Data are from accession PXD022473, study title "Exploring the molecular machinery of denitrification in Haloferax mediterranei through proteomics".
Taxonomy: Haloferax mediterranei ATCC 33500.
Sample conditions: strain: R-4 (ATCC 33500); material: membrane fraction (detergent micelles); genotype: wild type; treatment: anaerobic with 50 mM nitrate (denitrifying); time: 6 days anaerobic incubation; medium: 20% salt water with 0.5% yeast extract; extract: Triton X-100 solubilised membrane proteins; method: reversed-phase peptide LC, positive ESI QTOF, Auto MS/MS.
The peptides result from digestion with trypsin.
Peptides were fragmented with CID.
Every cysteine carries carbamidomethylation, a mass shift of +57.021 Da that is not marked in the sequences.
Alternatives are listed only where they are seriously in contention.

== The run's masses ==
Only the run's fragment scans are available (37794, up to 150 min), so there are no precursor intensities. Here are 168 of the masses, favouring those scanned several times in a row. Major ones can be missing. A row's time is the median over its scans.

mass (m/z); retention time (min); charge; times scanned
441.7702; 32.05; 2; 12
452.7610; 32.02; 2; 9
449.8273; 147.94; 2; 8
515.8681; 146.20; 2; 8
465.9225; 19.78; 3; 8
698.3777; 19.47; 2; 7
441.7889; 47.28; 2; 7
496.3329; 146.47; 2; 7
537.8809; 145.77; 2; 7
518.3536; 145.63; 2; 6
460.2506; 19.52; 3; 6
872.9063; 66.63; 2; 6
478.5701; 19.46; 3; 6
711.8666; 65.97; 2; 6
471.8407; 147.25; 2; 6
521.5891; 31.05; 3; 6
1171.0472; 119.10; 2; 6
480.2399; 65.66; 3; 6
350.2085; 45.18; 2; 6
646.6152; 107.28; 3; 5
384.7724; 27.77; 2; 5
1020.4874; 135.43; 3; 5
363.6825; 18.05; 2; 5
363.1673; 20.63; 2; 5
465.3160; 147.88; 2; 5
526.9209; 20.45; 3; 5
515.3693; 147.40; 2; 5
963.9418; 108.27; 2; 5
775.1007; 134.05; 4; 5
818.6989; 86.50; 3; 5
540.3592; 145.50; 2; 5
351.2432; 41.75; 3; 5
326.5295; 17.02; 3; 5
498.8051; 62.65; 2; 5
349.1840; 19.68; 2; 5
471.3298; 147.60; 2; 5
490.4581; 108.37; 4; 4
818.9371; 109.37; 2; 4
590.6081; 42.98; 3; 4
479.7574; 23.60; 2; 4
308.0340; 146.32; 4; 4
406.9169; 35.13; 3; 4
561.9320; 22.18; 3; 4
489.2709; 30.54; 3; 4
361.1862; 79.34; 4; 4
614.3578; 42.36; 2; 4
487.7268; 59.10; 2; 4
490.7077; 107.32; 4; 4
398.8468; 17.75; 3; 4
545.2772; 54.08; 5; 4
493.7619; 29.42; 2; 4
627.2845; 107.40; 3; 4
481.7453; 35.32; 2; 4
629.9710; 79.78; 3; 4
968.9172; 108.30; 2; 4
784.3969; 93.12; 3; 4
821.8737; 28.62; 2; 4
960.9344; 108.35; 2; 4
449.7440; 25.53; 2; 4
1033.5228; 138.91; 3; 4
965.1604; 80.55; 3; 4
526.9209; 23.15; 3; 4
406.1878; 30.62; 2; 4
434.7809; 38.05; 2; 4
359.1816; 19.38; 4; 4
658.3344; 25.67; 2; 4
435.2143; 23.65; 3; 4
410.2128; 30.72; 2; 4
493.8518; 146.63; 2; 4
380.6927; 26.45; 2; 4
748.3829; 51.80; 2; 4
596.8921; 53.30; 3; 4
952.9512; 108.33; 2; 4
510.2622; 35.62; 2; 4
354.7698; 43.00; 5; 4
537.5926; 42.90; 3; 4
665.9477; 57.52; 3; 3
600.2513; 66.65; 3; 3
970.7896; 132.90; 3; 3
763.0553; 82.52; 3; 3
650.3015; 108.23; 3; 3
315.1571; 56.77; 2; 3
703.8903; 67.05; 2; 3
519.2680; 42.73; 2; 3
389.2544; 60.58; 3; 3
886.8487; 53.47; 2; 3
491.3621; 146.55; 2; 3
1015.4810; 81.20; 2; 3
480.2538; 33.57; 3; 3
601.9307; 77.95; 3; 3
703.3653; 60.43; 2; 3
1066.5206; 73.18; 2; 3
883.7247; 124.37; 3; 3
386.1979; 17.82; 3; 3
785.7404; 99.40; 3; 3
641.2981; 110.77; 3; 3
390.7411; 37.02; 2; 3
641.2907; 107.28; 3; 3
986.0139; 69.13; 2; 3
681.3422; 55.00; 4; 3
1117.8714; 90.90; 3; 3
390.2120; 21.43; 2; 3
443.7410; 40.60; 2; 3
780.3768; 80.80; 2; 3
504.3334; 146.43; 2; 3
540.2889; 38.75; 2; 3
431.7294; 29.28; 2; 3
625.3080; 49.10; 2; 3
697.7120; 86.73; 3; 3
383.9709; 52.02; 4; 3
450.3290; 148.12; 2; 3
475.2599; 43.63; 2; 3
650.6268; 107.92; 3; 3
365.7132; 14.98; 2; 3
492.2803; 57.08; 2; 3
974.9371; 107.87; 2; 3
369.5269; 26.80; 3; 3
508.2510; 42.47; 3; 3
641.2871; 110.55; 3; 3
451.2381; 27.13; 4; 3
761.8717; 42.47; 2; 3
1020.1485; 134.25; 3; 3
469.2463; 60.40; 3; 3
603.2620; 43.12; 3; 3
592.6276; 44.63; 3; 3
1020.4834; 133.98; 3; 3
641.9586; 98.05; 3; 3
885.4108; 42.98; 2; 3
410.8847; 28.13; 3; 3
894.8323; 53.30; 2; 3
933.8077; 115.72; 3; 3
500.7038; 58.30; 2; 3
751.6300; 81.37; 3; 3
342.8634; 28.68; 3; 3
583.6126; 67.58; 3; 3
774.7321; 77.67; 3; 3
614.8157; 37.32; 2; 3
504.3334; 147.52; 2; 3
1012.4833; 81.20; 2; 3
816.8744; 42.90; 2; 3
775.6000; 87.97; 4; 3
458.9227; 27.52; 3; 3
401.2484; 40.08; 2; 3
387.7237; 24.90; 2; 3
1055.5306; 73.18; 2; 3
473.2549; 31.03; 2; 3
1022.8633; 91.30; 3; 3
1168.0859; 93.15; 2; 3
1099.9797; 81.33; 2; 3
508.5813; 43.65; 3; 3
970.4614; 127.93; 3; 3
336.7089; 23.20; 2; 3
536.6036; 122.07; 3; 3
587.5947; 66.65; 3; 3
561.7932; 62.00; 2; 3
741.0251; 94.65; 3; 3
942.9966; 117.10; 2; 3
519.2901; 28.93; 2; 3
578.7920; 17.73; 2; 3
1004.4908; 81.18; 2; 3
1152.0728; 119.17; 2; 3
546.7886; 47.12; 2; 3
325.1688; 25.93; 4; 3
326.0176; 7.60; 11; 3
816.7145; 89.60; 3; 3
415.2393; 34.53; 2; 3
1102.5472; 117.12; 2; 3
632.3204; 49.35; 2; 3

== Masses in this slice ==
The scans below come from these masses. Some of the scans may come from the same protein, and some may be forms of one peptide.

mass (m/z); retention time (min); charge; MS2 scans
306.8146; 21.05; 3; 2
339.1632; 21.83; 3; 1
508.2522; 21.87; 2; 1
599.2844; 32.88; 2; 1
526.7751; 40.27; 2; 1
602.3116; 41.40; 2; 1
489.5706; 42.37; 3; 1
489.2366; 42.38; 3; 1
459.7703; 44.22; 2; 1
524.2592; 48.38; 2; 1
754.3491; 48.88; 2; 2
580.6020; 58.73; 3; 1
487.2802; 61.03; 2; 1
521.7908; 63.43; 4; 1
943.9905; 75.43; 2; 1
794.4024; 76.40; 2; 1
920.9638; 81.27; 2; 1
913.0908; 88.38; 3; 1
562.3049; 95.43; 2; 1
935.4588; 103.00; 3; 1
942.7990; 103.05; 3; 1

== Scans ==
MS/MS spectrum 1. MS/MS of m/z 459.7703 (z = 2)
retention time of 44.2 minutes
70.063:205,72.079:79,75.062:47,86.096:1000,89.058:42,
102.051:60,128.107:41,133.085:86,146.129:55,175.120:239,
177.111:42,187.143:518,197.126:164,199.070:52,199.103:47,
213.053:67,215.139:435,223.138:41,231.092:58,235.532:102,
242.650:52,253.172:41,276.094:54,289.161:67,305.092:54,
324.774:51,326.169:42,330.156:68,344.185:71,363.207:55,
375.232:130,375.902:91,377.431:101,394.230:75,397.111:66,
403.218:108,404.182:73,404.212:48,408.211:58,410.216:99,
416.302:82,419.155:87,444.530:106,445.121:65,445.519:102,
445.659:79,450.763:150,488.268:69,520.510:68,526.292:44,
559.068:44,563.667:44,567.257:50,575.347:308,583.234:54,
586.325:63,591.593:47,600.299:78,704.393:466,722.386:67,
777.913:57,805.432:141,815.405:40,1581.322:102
Leading candidate: LTESLSLR
How sure: confident
Fragment ions: 86.10 is Imm-L/I, 175.12 is y1, 187.14 is a2, 197.13 is b2-18, 215.14 is b2, 326.17 is b3-18, 344.19 is b3, 375.23 is y3, 403.22 is y7^2, 450.76 is p-18^2, 526.29 is b5-18, 575.35 is y5, 704.39 is y6, 805.43 is y7

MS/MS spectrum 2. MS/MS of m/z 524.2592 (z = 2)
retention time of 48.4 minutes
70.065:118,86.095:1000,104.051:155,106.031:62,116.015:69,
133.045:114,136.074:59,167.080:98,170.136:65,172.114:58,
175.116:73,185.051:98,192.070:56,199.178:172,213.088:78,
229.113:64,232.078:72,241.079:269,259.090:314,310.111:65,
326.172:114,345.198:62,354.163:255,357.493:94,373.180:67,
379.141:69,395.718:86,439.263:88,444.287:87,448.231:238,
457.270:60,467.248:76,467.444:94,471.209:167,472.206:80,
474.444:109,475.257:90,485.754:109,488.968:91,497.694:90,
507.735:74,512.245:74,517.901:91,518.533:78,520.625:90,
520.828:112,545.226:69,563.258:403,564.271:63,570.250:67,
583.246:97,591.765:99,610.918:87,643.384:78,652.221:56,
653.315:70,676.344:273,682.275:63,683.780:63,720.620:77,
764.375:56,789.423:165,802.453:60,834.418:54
Leading candidate: EEIIDCIR
How sure: confident
Fragment ions: 86.10 is Imm-L/I, 175.12 is y1, 241.08 is b2-18, 259.09 is b2, 354.16 is b3-18, 448.23 is y3, 467.25 is b4-18, 563.26 is y4, 676.34 is y5, 789.42 is y6

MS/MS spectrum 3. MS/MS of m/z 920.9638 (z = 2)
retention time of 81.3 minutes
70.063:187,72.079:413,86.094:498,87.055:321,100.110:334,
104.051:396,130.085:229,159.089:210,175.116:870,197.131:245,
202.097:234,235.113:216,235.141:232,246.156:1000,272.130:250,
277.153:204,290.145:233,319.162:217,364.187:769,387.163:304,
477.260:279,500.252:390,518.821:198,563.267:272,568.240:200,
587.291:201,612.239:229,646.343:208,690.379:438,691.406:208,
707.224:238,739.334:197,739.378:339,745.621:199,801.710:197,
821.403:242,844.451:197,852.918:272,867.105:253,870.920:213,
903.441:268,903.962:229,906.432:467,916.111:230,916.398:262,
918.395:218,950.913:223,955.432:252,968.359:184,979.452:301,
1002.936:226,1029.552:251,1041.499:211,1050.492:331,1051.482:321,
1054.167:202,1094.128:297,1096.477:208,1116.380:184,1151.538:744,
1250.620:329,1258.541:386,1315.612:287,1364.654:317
Leading candidate: SYLINVTADTQTMLDR
How sure: confident
Fragment ions: 72.08 is Imm-V, 86.09 is Imm-L/I, 87.06 is Imm-N, 104.05 is Imm-M, 175.12 is y1, 290.15 is y2, 364.19 is b3, 690.38 is b6, 739.38 is y13^2, 844.45 is b8-18, 979.45 is y8, 1050.49 is y9, 1151.54 is y10, 1250.62 is y11, 1364.65 is y12

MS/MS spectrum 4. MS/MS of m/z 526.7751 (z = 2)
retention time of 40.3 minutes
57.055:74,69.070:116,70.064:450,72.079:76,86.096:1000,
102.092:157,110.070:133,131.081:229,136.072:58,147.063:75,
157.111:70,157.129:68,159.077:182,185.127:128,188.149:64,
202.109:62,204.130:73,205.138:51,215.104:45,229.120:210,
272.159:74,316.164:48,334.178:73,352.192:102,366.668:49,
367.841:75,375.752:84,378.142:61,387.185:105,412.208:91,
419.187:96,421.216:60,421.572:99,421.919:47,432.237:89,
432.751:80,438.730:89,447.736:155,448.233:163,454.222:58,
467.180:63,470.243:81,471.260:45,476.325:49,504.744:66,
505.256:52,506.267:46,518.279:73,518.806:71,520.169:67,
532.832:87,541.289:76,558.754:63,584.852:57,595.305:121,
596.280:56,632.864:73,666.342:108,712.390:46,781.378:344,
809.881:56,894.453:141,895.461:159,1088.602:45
Leading candidate: SAIDAYVEGK
How sure: fairly confident
Fragment ions: 72.08 is Imm-V, 86.10 is Imm-L/I, 131.08 is a2, 159.08 is b2, 204.13 is y2, 272.16 is b3, 387.19 is b4, 432.24 is y4, 438.73 is y8-18^2, 447.74 is y8^2, 448.23 is y8^2 M+1, 595.31 is y5, 666.34 is y6, 781.38 is y7, 894.45 is y8, 895.46 is y8 M+1

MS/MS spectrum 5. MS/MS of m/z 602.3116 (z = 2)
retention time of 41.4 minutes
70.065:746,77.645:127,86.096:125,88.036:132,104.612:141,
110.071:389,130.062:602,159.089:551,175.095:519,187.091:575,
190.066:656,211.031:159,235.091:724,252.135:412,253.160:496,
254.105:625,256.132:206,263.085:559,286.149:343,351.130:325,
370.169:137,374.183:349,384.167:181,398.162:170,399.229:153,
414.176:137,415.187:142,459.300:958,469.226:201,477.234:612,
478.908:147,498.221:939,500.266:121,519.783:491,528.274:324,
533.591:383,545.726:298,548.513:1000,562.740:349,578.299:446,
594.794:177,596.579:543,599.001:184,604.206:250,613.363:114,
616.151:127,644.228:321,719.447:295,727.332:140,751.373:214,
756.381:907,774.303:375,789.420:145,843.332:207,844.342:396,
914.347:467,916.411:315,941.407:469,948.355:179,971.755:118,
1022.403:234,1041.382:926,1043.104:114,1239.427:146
Leading candidate: REEIIDCIR
How sure: fairly confident
Fragment ions: 86.10 is Imm-L/I, 256.13 is b4-17^2, 286.15 is b2, 398.16 is b3-17, 415.19 is b3, 528.27 is b4, 756.38 is b6, 789.42 is y6, 916.41 is b7

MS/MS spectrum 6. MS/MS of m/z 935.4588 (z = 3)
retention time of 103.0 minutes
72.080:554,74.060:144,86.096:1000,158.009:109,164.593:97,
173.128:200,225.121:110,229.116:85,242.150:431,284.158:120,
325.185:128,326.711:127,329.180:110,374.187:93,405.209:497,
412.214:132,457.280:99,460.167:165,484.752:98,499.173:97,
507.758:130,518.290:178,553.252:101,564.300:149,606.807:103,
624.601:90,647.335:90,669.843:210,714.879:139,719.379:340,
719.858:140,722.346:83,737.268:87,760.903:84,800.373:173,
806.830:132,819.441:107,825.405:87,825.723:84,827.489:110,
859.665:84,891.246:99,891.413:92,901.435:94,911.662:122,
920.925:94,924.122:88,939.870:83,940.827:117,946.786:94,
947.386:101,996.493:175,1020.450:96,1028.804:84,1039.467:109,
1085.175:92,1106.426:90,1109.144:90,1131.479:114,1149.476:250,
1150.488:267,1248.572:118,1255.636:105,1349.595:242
Leading candidate: IQSEDVQTLLQTVTVEEDEELTER
How sure: confident
Fragment ions: 72.08 is Imm-V, 74.06 is Imm-T, 86.10 is Imm-L/I, 225.12 is b2-17, 229.12 is internal VE, 242.15 is b2, 329.18 is b3, 405.21 is y3, 460.17 is internal QSED, 518.29 is y4, 647.34 is y5, 800.37 is b7, 891.41 is y7, 901.44 is b8, 996.49 is b9-18, 1020.45 is y8, 1131.48 is y9-18, 1149.48 is y9, 1150.49 is y9 M+1, 1248.57 is y10, 1255.64 is b11, 1349.60 is y11

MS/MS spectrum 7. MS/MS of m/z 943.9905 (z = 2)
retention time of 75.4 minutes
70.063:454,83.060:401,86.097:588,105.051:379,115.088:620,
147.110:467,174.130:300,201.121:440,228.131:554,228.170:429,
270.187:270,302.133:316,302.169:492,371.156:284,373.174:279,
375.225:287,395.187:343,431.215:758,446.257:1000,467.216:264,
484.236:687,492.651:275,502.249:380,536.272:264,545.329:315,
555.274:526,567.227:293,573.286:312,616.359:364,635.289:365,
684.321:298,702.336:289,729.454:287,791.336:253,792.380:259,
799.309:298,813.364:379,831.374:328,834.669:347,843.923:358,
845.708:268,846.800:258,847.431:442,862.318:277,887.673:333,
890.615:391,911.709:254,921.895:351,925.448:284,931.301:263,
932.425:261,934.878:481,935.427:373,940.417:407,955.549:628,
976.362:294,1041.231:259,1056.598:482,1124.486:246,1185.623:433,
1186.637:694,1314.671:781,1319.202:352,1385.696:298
Leading candidate: SITEAAEETPELAVALDK
How sure: confident
Fragment ions: 70.06 is Imm-P, 86.10 is Imm-L/I, 201.12 is b2, 302.13 is internal TEA, 302.17 is b3, 375.23 is y3, 431.22 is b4, 446.26 is y4, 484.24 is b5-18, 502.25 is b5, 545.33 is y5, 555.27 is b6-18, 573.29 is b6, 616.36 is y6, 684.32 is b7-18, 702.34 is b7, 729.45 is y7, 813.36 is b8-18, 831.37 is b8, 843.92 is y16^2, 932.43 is b9, 955.55 is y9, 1056.60 is y10, 1185.62 is y11, 1314.67 is y12, 1385.70 is y13

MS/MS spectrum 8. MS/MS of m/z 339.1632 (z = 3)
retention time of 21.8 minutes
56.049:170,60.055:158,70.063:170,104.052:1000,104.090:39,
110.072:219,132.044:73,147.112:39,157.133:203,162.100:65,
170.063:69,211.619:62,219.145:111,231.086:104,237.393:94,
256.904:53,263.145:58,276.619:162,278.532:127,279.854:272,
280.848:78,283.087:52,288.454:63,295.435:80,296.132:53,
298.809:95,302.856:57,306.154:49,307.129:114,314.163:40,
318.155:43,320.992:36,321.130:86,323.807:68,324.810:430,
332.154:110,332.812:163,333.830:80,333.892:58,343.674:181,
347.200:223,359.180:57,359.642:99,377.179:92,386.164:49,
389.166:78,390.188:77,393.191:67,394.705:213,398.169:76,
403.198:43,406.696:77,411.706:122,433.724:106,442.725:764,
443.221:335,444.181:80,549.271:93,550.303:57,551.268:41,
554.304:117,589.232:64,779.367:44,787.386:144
Leading candidate: MPTHGVSMR
How sure: fairly confident
Fragment ions: 70.06 is Imm-P, 104.05 is Imm-M, 110.07 is Imm-H, 306.15 is y2, 343.67 is y6^2, 393.19 is y3, 433.72 is y8-18^2, 442.73 is y8^2, 787.39 is y7

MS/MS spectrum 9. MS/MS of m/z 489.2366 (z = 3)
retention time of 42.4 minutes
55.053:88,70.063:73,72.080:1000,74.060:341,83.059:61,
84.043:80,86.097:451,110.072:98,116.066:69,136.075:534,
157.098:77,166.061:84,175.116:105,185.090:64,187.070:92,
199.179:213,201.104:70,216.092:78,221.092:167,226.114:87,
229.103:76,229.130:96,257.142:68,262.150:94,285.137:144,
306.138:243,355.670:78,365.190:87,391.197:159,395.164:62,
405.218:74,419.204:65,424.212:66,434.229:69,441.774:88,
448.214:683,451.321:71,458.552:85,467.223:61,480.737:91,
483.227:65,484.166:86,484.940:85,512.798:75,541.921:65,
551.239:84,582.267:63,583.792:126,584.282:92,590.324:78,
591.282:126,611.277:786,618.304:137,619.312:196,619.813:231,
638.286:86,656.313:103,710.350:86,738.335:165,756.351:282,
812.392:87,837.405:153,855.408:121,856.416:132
Leading candidate: FHPMAATVYGESR
How sure: confident
Fragment ions: 70.06 is Imm-P, 72.08 is Imm-V, 74.06 is Imm-T, 84.04 is Imm-E-18, 110.07 is Imm-H, 136.08 is Imm-Y, 175.12 is y1, 187.07 is internal GE, 221.09 is internal YG, 257.14 is a2, 262.15 is y2, 285.14 is b2, 306.14 is y5^2, 355.67 is y6^2, 391.20 is y3, 419.20 is b8-18^2, 448.21 is y4, 483.23 is p-18^3, 591.28 is y11^2, 611.28 is y5, 710.35 is y6, 738.34 is b7-18, 756.35 is b7, 837.41 is b8-18, 855.41 is b8, 856.42 is b8 M+1

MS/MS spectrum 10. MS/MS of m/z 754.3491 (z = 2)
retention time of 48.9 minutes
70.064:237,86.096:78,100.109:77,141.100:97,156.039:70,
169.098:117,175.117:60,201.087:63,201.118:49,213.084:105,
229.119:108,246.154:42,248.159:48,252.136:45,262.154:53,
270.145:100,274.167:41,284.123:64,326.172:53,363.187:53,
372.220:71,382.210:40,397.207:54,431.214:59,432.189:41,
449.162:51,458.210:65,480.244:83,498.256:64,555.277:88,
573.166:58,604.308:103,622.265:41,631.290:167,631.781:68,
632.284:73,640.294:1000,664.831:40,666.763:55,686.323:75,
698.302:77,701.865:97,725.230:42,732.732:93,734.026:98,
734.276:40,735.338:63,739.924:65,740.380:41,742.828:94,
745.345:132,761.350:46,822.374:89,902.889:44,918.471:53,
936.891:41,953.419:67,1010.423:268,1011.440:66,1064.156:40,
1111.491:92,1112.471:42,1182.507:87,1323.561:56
Leading candidate: IDPATGMSMEAAASR
How sure: confident
Fragment ions: 70.06 is Imm-P, 86.10 is Imm-L/I, 169.10 is internal PA, 175.12 is y1, 201.09 is internal EA, 229.12 is b2, 252.14 is internal PAT-18, 262.15 is y2, 270.15 is internal PAT, 284.12 is internal DPA, 326.17 is b3, 397.21 is b4, 458.21 is internal PATGM, 480.24 is b5-18, 498.26 is b5, 555.28 is b6, 604.31 is y6, 631.29 is y13-18^2, 631.78 is y13-17^2, 632.28 is y13-17^2 M+1, 640.29 is y13^2, 686.32 is b7, 735.34 is y7, 745.35 is p-18^2, 822.37 is y8, 953.42 is y9, 1010.42 is y10, 1111.49 is y11, 1182.51 is y12

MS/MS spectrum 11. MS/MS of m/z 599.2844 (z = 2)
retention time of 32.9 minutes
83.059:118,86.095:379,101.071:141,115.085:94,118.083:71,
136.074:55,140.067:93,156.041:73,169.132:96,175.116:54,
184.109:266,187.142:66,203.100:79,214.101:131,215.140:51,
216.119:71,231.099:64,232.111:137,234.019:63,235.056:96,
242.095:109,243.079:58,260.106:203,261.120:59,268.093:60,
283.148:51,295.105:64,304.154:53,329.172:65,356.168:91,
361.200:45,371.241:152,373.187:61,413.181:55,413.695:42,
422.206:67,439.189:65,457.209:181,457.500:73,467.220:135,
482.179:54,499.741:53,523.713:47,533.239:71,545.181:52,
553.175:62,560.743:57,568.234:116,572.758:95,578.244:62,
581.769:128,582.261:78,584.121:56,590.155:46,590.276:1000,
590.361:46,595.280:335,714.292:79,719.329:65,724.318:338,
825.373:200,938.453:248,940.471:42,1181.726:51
Leading candidate: QMLTEQYER
How sure: confident
Fragment ions: 86.10 is Imm-L/I, 101.07 is a1, 136.07 is Imm-Y, 175.12 is y1, 232.11 is a2, 242.10 is b2-18, 243.08 is b2-17, 260.11 is b2, 304.15 is y2, 356.17 is b3-17, 373.19 is b3, 413.18 is y6^2, 457.21 is b4-17, 467.22 is y3, 578.24 is y4-17, 590.28 is p-18^2, 595.28 is y4, 724.32 is y5, 825.37 is y6, 938.45 is y7

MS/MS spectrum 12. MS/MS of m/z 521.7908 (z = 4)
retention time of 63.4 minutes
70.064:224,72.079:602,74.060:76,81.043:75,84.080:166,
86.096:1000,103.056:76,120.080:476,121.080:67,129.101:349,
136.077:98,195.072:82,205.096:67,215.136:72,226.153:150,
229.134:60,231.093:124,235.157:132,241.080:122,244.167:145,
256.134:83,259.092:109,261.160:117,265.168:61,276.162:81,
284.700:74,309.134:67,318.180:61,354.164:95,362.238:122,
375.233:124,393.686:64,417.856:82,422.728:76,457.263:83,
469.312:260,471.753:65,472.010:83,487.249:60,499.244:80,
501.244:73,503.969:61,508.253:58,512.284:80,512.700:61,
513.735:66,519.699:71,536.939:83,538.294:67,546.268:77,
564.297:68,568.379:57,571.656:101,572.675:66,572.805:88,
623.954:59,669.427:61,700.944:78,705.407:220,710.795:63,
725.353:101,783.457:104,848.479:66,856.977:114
Leading candidate: EEIFGVSDRPITATVPKPK
How sure: confident
Fragment ions: 70.06 is Imm-P, 72.08 is Imm-V, 74.06 is y1^2, 84.08 is Imm-K-17, 86.10 is Imm-L/I, 120.08 is Imm-F, 129.10 is y1-18, 205.10 is internal FG, 226.15 is y2-18, 231.09 is a2, 235.16 is y4^2, 241.08 is b2-18, 244.17 is y2, 259.09 is b2, 261.16 is internal IF, 284.70 is y5^2, 318.18 is internal IFG, 354.16 is b3-18, 469.31 is y4, 501.24 is b4-18, 508.25 is b9-18^2, 568.38 is y5, 571.66 is y16^3, 669.43 is y6, 705.41 is y13^2, 783.46 is y15^2, 848.48 is y16-17^2, 856.98 is y16^2

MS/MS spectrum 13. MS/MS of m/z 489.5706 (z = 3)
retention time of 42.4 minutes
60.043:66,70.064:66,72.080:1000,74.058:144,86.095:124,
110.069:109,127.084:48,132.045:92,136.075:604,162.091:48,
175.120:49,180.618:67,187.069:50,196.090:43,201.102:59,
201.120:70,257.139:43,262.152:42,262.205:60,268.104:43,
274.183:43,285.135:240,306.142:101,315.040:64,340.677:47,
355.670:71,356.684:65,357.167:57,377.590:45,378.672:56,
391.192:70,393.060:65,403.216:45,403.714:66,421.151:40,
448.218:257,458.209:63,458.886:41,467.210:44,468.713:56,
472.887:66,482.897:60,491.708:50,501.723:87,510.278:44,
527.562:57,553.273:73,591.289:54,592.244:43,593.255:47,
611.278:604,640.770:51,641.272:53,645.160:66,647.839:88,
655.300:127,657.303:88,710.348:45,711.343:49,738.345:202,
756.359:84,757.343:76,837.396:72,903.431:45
Leading candidate: FHPMAATVYGESR via the M+1 peak
How sure: confident
Fragment ions: 60.04 is Imm-S, 70.06 is Imm-P, 72.08 is Imm-V, 110.07 is Imm-H, 136.08 is Imm-Y, 175.12 is y1, 187.07 is internal GE, 257.14 is a2, 262.15 is y2, 285.14 is b2, 306.14 is y5^2, 355.67 is y6^2, 378.67 is b7^2, 391.19 is y3, 448.22 is y4, 591.29 is y11^2, 611.28 is y5, 655.30 is b6, 710.35 is y6, 738.35 is b7-18, 756.36 is b7, 837.40 is b8-18

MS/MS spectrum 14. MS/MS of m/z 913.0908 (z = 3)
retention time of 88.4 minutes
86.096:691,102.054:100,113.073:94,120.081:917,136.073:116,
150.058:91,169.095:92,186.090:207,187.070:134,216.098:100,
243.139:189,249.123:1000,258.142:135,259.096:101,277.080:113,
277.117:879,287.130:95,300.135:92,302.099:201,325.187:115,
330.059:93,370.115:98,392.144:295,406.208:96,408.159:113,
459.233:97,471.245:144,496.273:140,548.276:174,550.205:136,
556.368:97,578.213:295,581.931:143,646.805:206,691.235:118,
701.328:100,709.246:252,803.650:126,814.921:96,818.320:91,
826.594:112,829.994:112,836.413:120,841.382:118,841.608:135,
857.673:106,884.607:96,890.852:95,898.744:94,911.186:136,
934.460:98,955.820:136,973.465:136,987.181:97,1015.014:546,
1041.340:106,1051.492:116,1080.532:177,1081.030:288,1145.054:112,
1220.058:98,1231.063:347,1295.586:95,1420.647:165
Leading candidate: FEDGEMPAVIDIELEDGTTYHVEK
How sure: fairly confident
Fragment ions: 86.10 is Imm-L/I, 102.05 is Imm-E, 120.08 is Imm-F, 136.07 is Imm-Y, 169.10 is internal PA, 187.07 is internal GE, 249.12 is a2, 258.14 is y2-18, 277.12 is b2, 300.14 is internal MPA, 302.10 is internal EDG, 392.14 is b3, 471.25 is internal IDIE, 496.27 is internal PAVID, 578.21 is b5, 691.24 is b6-18, 709.25 is b6, 934.46 is y8, 1015.01 is y18^2, 1080.53 is y19^2, 1081.03 is y19^2 M+1, 1145.05 is y20^2, 1231.06 is y22^2, 1295.59 is y23^2, 1420.65 is y12

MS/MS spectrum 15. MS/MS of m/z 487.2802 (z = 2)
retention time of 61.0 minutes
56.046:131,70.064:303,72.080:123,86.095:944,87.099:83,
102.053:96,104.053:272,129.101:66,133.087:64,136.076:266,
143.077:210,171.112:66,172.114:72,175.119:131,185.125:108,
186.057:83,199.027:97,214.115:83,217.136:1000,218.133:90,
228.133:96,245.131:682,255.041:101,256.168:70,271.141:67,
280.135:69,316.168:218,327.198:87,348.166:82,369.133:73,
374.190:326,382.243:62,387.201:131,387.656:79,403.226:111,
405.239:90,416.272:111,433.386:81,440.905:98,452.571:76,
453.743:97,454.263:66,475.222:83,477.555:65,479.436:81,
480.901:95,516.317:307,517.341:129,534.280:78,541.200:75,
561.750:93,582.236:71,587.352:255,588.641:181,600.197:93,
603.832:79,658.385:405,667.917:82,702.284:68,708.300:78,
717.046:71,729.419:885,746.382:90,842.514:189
Leading candidate: MLAAALIDR
How sure: confident
Fragment ions: 86.10 is Imm-L/I, 87.10 is Imm-L/I M+1, 104.05 is Imm-M, 175.12 is y1, 217.14 is a2, 245.13 is b2, 316.17 is b3, 387.20 is b4, 403.23 is y3, 516.32 is y4, 587.35 is y5, 658.39 is y6, 729.42 is y7, 842.51 is y8

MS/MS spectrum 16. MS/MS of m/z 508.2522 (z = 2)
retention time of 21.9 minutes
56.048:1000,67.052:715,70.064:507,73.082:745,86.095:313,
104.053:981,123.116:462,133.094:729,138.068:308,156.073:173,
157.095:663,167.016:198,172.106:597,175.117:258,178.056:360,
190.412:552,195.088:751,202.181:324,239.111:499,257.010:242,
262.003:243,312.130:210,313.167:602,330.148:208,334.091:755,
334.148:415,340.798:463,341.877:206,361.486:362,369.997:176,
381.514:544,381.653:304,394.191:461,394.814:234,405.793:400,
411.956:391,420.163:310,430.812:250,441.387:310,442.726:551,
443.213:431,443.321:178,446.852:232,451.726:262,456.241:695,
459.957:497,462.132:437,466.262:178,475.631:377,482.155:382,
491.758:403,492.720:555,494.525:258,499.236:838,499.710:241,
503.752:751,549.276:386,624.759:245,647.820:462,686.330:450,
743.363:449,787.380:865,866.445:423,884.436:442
Leading candidate: MPTHGVSMR
How sure: fairly confident
Fragment ions: 70.06 is Imm-P, 104.05 is Imm-M, 175.12 is y1, 312.13 is b3-18, 330.15 is b3, 394.19 is y7^2, 442.73 is y8^2, 499.24 is p-18^2, 549.28 is y5, 686.33 is y6, 787.38 is y7, 866.45 is y8-18, 884.44 is y8

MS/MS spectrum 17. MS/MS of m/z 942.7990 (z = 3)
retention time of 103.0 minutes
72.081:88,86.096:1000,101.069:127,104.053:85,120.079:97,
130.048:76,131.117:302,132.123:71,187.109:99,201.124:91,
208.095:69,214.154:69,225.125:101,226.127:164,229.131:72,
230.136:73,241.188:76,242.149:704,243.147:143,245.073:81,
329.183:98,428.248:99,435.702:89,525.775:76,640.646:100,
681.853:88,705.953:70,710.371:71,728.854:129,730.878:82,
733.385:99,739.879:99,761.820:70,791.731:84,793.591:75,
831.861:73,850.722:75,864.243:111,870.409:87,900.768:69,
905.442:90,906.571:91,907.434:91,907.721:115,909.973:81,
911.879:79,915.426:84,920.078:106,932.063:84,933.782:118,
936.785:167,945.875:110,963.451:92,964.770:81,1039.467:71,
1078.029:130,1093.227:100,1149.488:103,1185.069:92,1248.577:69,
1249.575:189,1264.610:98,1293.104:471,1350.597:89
Leading candidate: unknown

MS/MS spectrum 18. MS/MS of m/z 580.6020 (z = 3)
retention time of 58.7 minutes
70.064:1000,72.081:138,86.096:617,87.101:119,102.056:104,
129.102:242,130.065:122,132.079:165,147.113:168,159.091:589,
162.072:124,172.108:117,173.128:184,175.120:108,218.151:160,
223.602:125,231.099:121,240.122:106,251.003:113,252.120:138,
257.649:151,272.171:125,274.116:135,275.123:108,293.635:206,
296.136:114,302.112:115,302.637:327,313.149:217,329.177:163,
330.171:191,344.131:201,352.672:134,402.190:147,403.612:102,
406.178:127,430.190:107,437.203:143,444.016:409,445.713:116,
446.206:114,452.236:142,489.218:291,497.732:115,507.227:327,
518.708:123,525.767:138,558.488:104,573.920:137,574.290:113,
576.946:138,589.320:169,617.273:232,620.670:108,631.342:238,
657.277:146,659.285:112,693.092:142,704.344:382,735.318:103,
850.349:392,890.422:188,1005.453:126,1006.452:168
Leading candidate: GHPNTPMDWDELEAK
How sure: fairly confident
Fragment ions: 70.06 is Imm-P, 86.10 is Imm-L/I, 87.10 is Imm-L/I M+1, 102.06 is Imm-E, 129.10 is y1-18, 147.11 is y1, 159.09 is Imm-W, 218.15 is y2, 274.12 is internal DW-28, 293.64 is b6-18^2, 302.11 is internal DW, 313.15 is internal PNT, 329.18 is y3-18, 330.17 is y3-17, 352.67 is y6^2, 406.18 is b4, 437.20 is y7-17^2, 445.71 is y7^2, 489.22 is b5-18, 507.23 is b5, 589.32 is y5, 617.27 is y10^2, 659.29 is y11-17^2, 704.34 is y6, 735.32 is b7, 850.35 is b8, 890.42 is y7, 1005.45 is y8

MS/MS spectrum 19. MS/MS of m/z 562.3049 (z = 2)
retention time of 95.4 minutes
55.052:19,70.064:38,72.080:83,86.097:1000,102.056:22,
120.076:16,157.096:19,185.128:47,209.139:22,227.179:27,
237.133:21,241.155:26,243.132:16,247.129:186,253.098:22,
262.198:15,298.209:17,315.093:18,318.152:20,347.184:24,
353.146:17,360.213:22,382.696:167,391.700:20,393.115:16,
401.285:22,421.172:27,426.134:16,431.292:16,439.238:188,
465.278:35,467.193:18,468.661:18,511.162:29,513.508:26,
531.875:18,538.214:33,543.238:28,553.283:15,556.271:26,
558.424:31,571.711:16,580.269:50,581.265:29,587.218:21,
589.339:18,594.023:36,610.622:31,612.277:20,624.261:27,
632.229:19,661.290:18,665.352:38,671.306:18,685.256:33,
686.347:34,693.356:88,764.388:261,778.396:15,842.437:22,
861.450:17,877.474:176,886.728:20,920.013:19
Leading candidate: HVDDLLALLD
How sure: confident
Fragment ions: 72.08 is Imm-V, 86.10 is Imm-L/I, 185.13 is internal LA, 209.14 is a2, 237.13 is b2, 247.13 is y2, 298.21 is internal LLA, 347.18 is b6^2, 360.21 is y3, 382.70 is b7^2, 439.24 is b8^2, 467.19 is b4, 580.27 is b5, 693.36 is b6, 764.39 is b7, 877.47 is b8

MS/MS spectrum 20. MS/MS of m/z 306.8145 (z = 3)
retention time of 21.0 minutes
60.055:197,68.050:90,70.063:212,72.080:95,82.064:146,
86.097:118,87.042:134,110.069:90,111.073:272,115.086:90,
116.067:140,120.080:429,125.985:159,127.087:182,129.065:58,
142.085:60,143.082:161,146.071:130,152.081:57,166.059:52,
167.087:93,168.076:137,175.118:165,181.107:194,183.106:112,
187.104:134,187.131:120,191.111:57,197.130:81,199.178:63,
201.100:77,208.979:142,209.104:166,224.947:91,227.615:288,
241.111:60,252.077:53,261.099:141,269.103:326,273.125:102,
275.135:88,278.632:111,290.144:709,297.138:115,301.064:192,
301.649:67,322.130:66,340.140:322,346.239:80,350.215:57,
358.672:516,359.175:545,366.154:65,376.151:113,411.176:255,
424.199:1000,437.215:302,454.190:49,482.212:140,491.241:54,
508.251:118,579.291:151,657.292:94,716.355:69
Leading candidate: AMHAAFDR
How sure: confident
Fragment ions: 110.07 is Imm-H, 115.09 is internal AA-28, 120.08 is Imm-F, 143.08 is internal AA, 175.12 is y1, 181.11 is internal HA-28, 209.10 is internal HA, 290.14 is y2, 322.13 is b3-18, 340.14 is b3, 358.67 is y6^2, 411.18 is b4, 424.20 is y7^2, 437.22 is y3, 482.21 is b5, 508.25 is y4, 579.29 is y5, 716.36 is y6

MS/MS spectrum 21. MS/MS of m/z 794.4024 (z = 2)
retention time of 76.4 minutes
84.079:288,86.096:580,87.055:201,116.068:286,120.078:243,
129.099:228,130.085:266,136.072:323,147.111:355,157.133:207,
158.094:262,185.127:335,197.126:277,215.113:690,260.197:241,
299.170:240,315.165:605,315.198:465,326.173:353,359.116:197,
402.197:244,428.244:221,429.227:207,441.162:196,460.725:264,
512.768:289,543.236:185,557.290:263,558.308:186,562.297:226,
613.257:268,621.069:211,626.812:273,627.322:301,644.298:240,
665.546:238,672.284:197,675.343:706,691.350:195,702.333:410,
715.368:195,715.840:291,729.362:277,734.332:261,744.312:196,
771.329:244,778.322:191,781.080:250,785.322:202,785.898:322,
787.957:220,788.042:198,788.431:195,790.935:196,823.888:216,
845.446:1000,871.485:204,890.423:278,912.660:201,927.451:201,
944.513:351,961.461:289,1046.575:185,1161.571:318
Leading candidate: LANEDTVGINDWLK
How sure: confident
Fragment ions: 84.08 is Imm-K-17, 86.10 is Imm-L/I, 87.06 is Imm-N, 130.09 is y1-17, 147.11 is y1, 157.13 is a2, 185.13 is b2, 260.20 is y2, 299.17 is b3, 359.12 is internal NED, 543.24 is b5, 675.34 is y5, 702.33 is y12^2, 785.90 is p-17^2, 788.43 is y6, 845.45 is y7, 944.51 is y8

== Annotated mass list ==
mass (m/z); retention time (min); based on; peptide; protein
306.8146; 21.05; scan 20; AMHAAFDR; rbcL
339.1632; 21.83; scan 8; MPTHGVSMR; rbcL
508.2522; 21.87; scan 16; MPTHGVSMR; rbcL
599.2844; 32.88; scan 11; QMLTEQYER; prpD
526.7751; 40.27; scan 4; SAIDAYVEGK; rbcL
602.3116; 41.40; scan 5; REEIIDCIR; prpD
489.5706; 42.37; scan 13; FHPMAATVYGESR via the M+1 peak; prpD
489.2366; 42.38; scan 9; FHPMAATVYGESR; prpD
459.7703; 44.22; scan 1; LTESLSLR; rbcL
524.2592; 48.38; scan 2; EEIIDCIR; prpD
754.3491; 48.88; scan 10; IDPATGMSMEAAASR; rbcL
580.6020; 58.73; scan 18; GHPNTPMDWDELEAK; prpD
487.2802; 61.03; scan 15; MLAAALIDR; prpD
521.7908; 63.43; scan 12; EEIFGVSDRPITATVPKPK; rbcL
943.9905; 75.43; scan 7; SITEAAEETPELAVALDK; rbcL
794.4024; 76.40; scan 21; LANEDTVGINDWLK; rbcL
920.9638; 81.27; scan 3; SYLINVTADTQTMLDR; rbcL
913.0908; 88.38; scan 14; FEDGEMPAVIDIELEDGTTYHVEK; prpD
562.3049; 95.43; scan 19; HVDDLLALLD; prpD
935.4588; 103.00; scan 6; IQSEDVQTLLQTVTVEEDEELTER; prpD
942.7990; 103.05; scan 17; unknown; -

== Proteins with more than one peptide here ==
- Scans 1, 3, 4, 7, 8, 10, 12, 16, 20 and 21: 9 peptides of Ribulose bisphosphate carboxylase (rbcL, I3R375). These scans cover residues 26-40, 149-167, 208-215, 227-242, 285-301, 325-338 and 395-422 of its 429 residues.
- Scans 2, 5, 6, 9, 11, 13, 14, 15, 18 and 19: 9 peptides of 2-methylcitrate dehydratase (prpD, I3R9U2). These scans cover residues 326-343, 346-393, 398-434 and 440-449 of its 449 residues.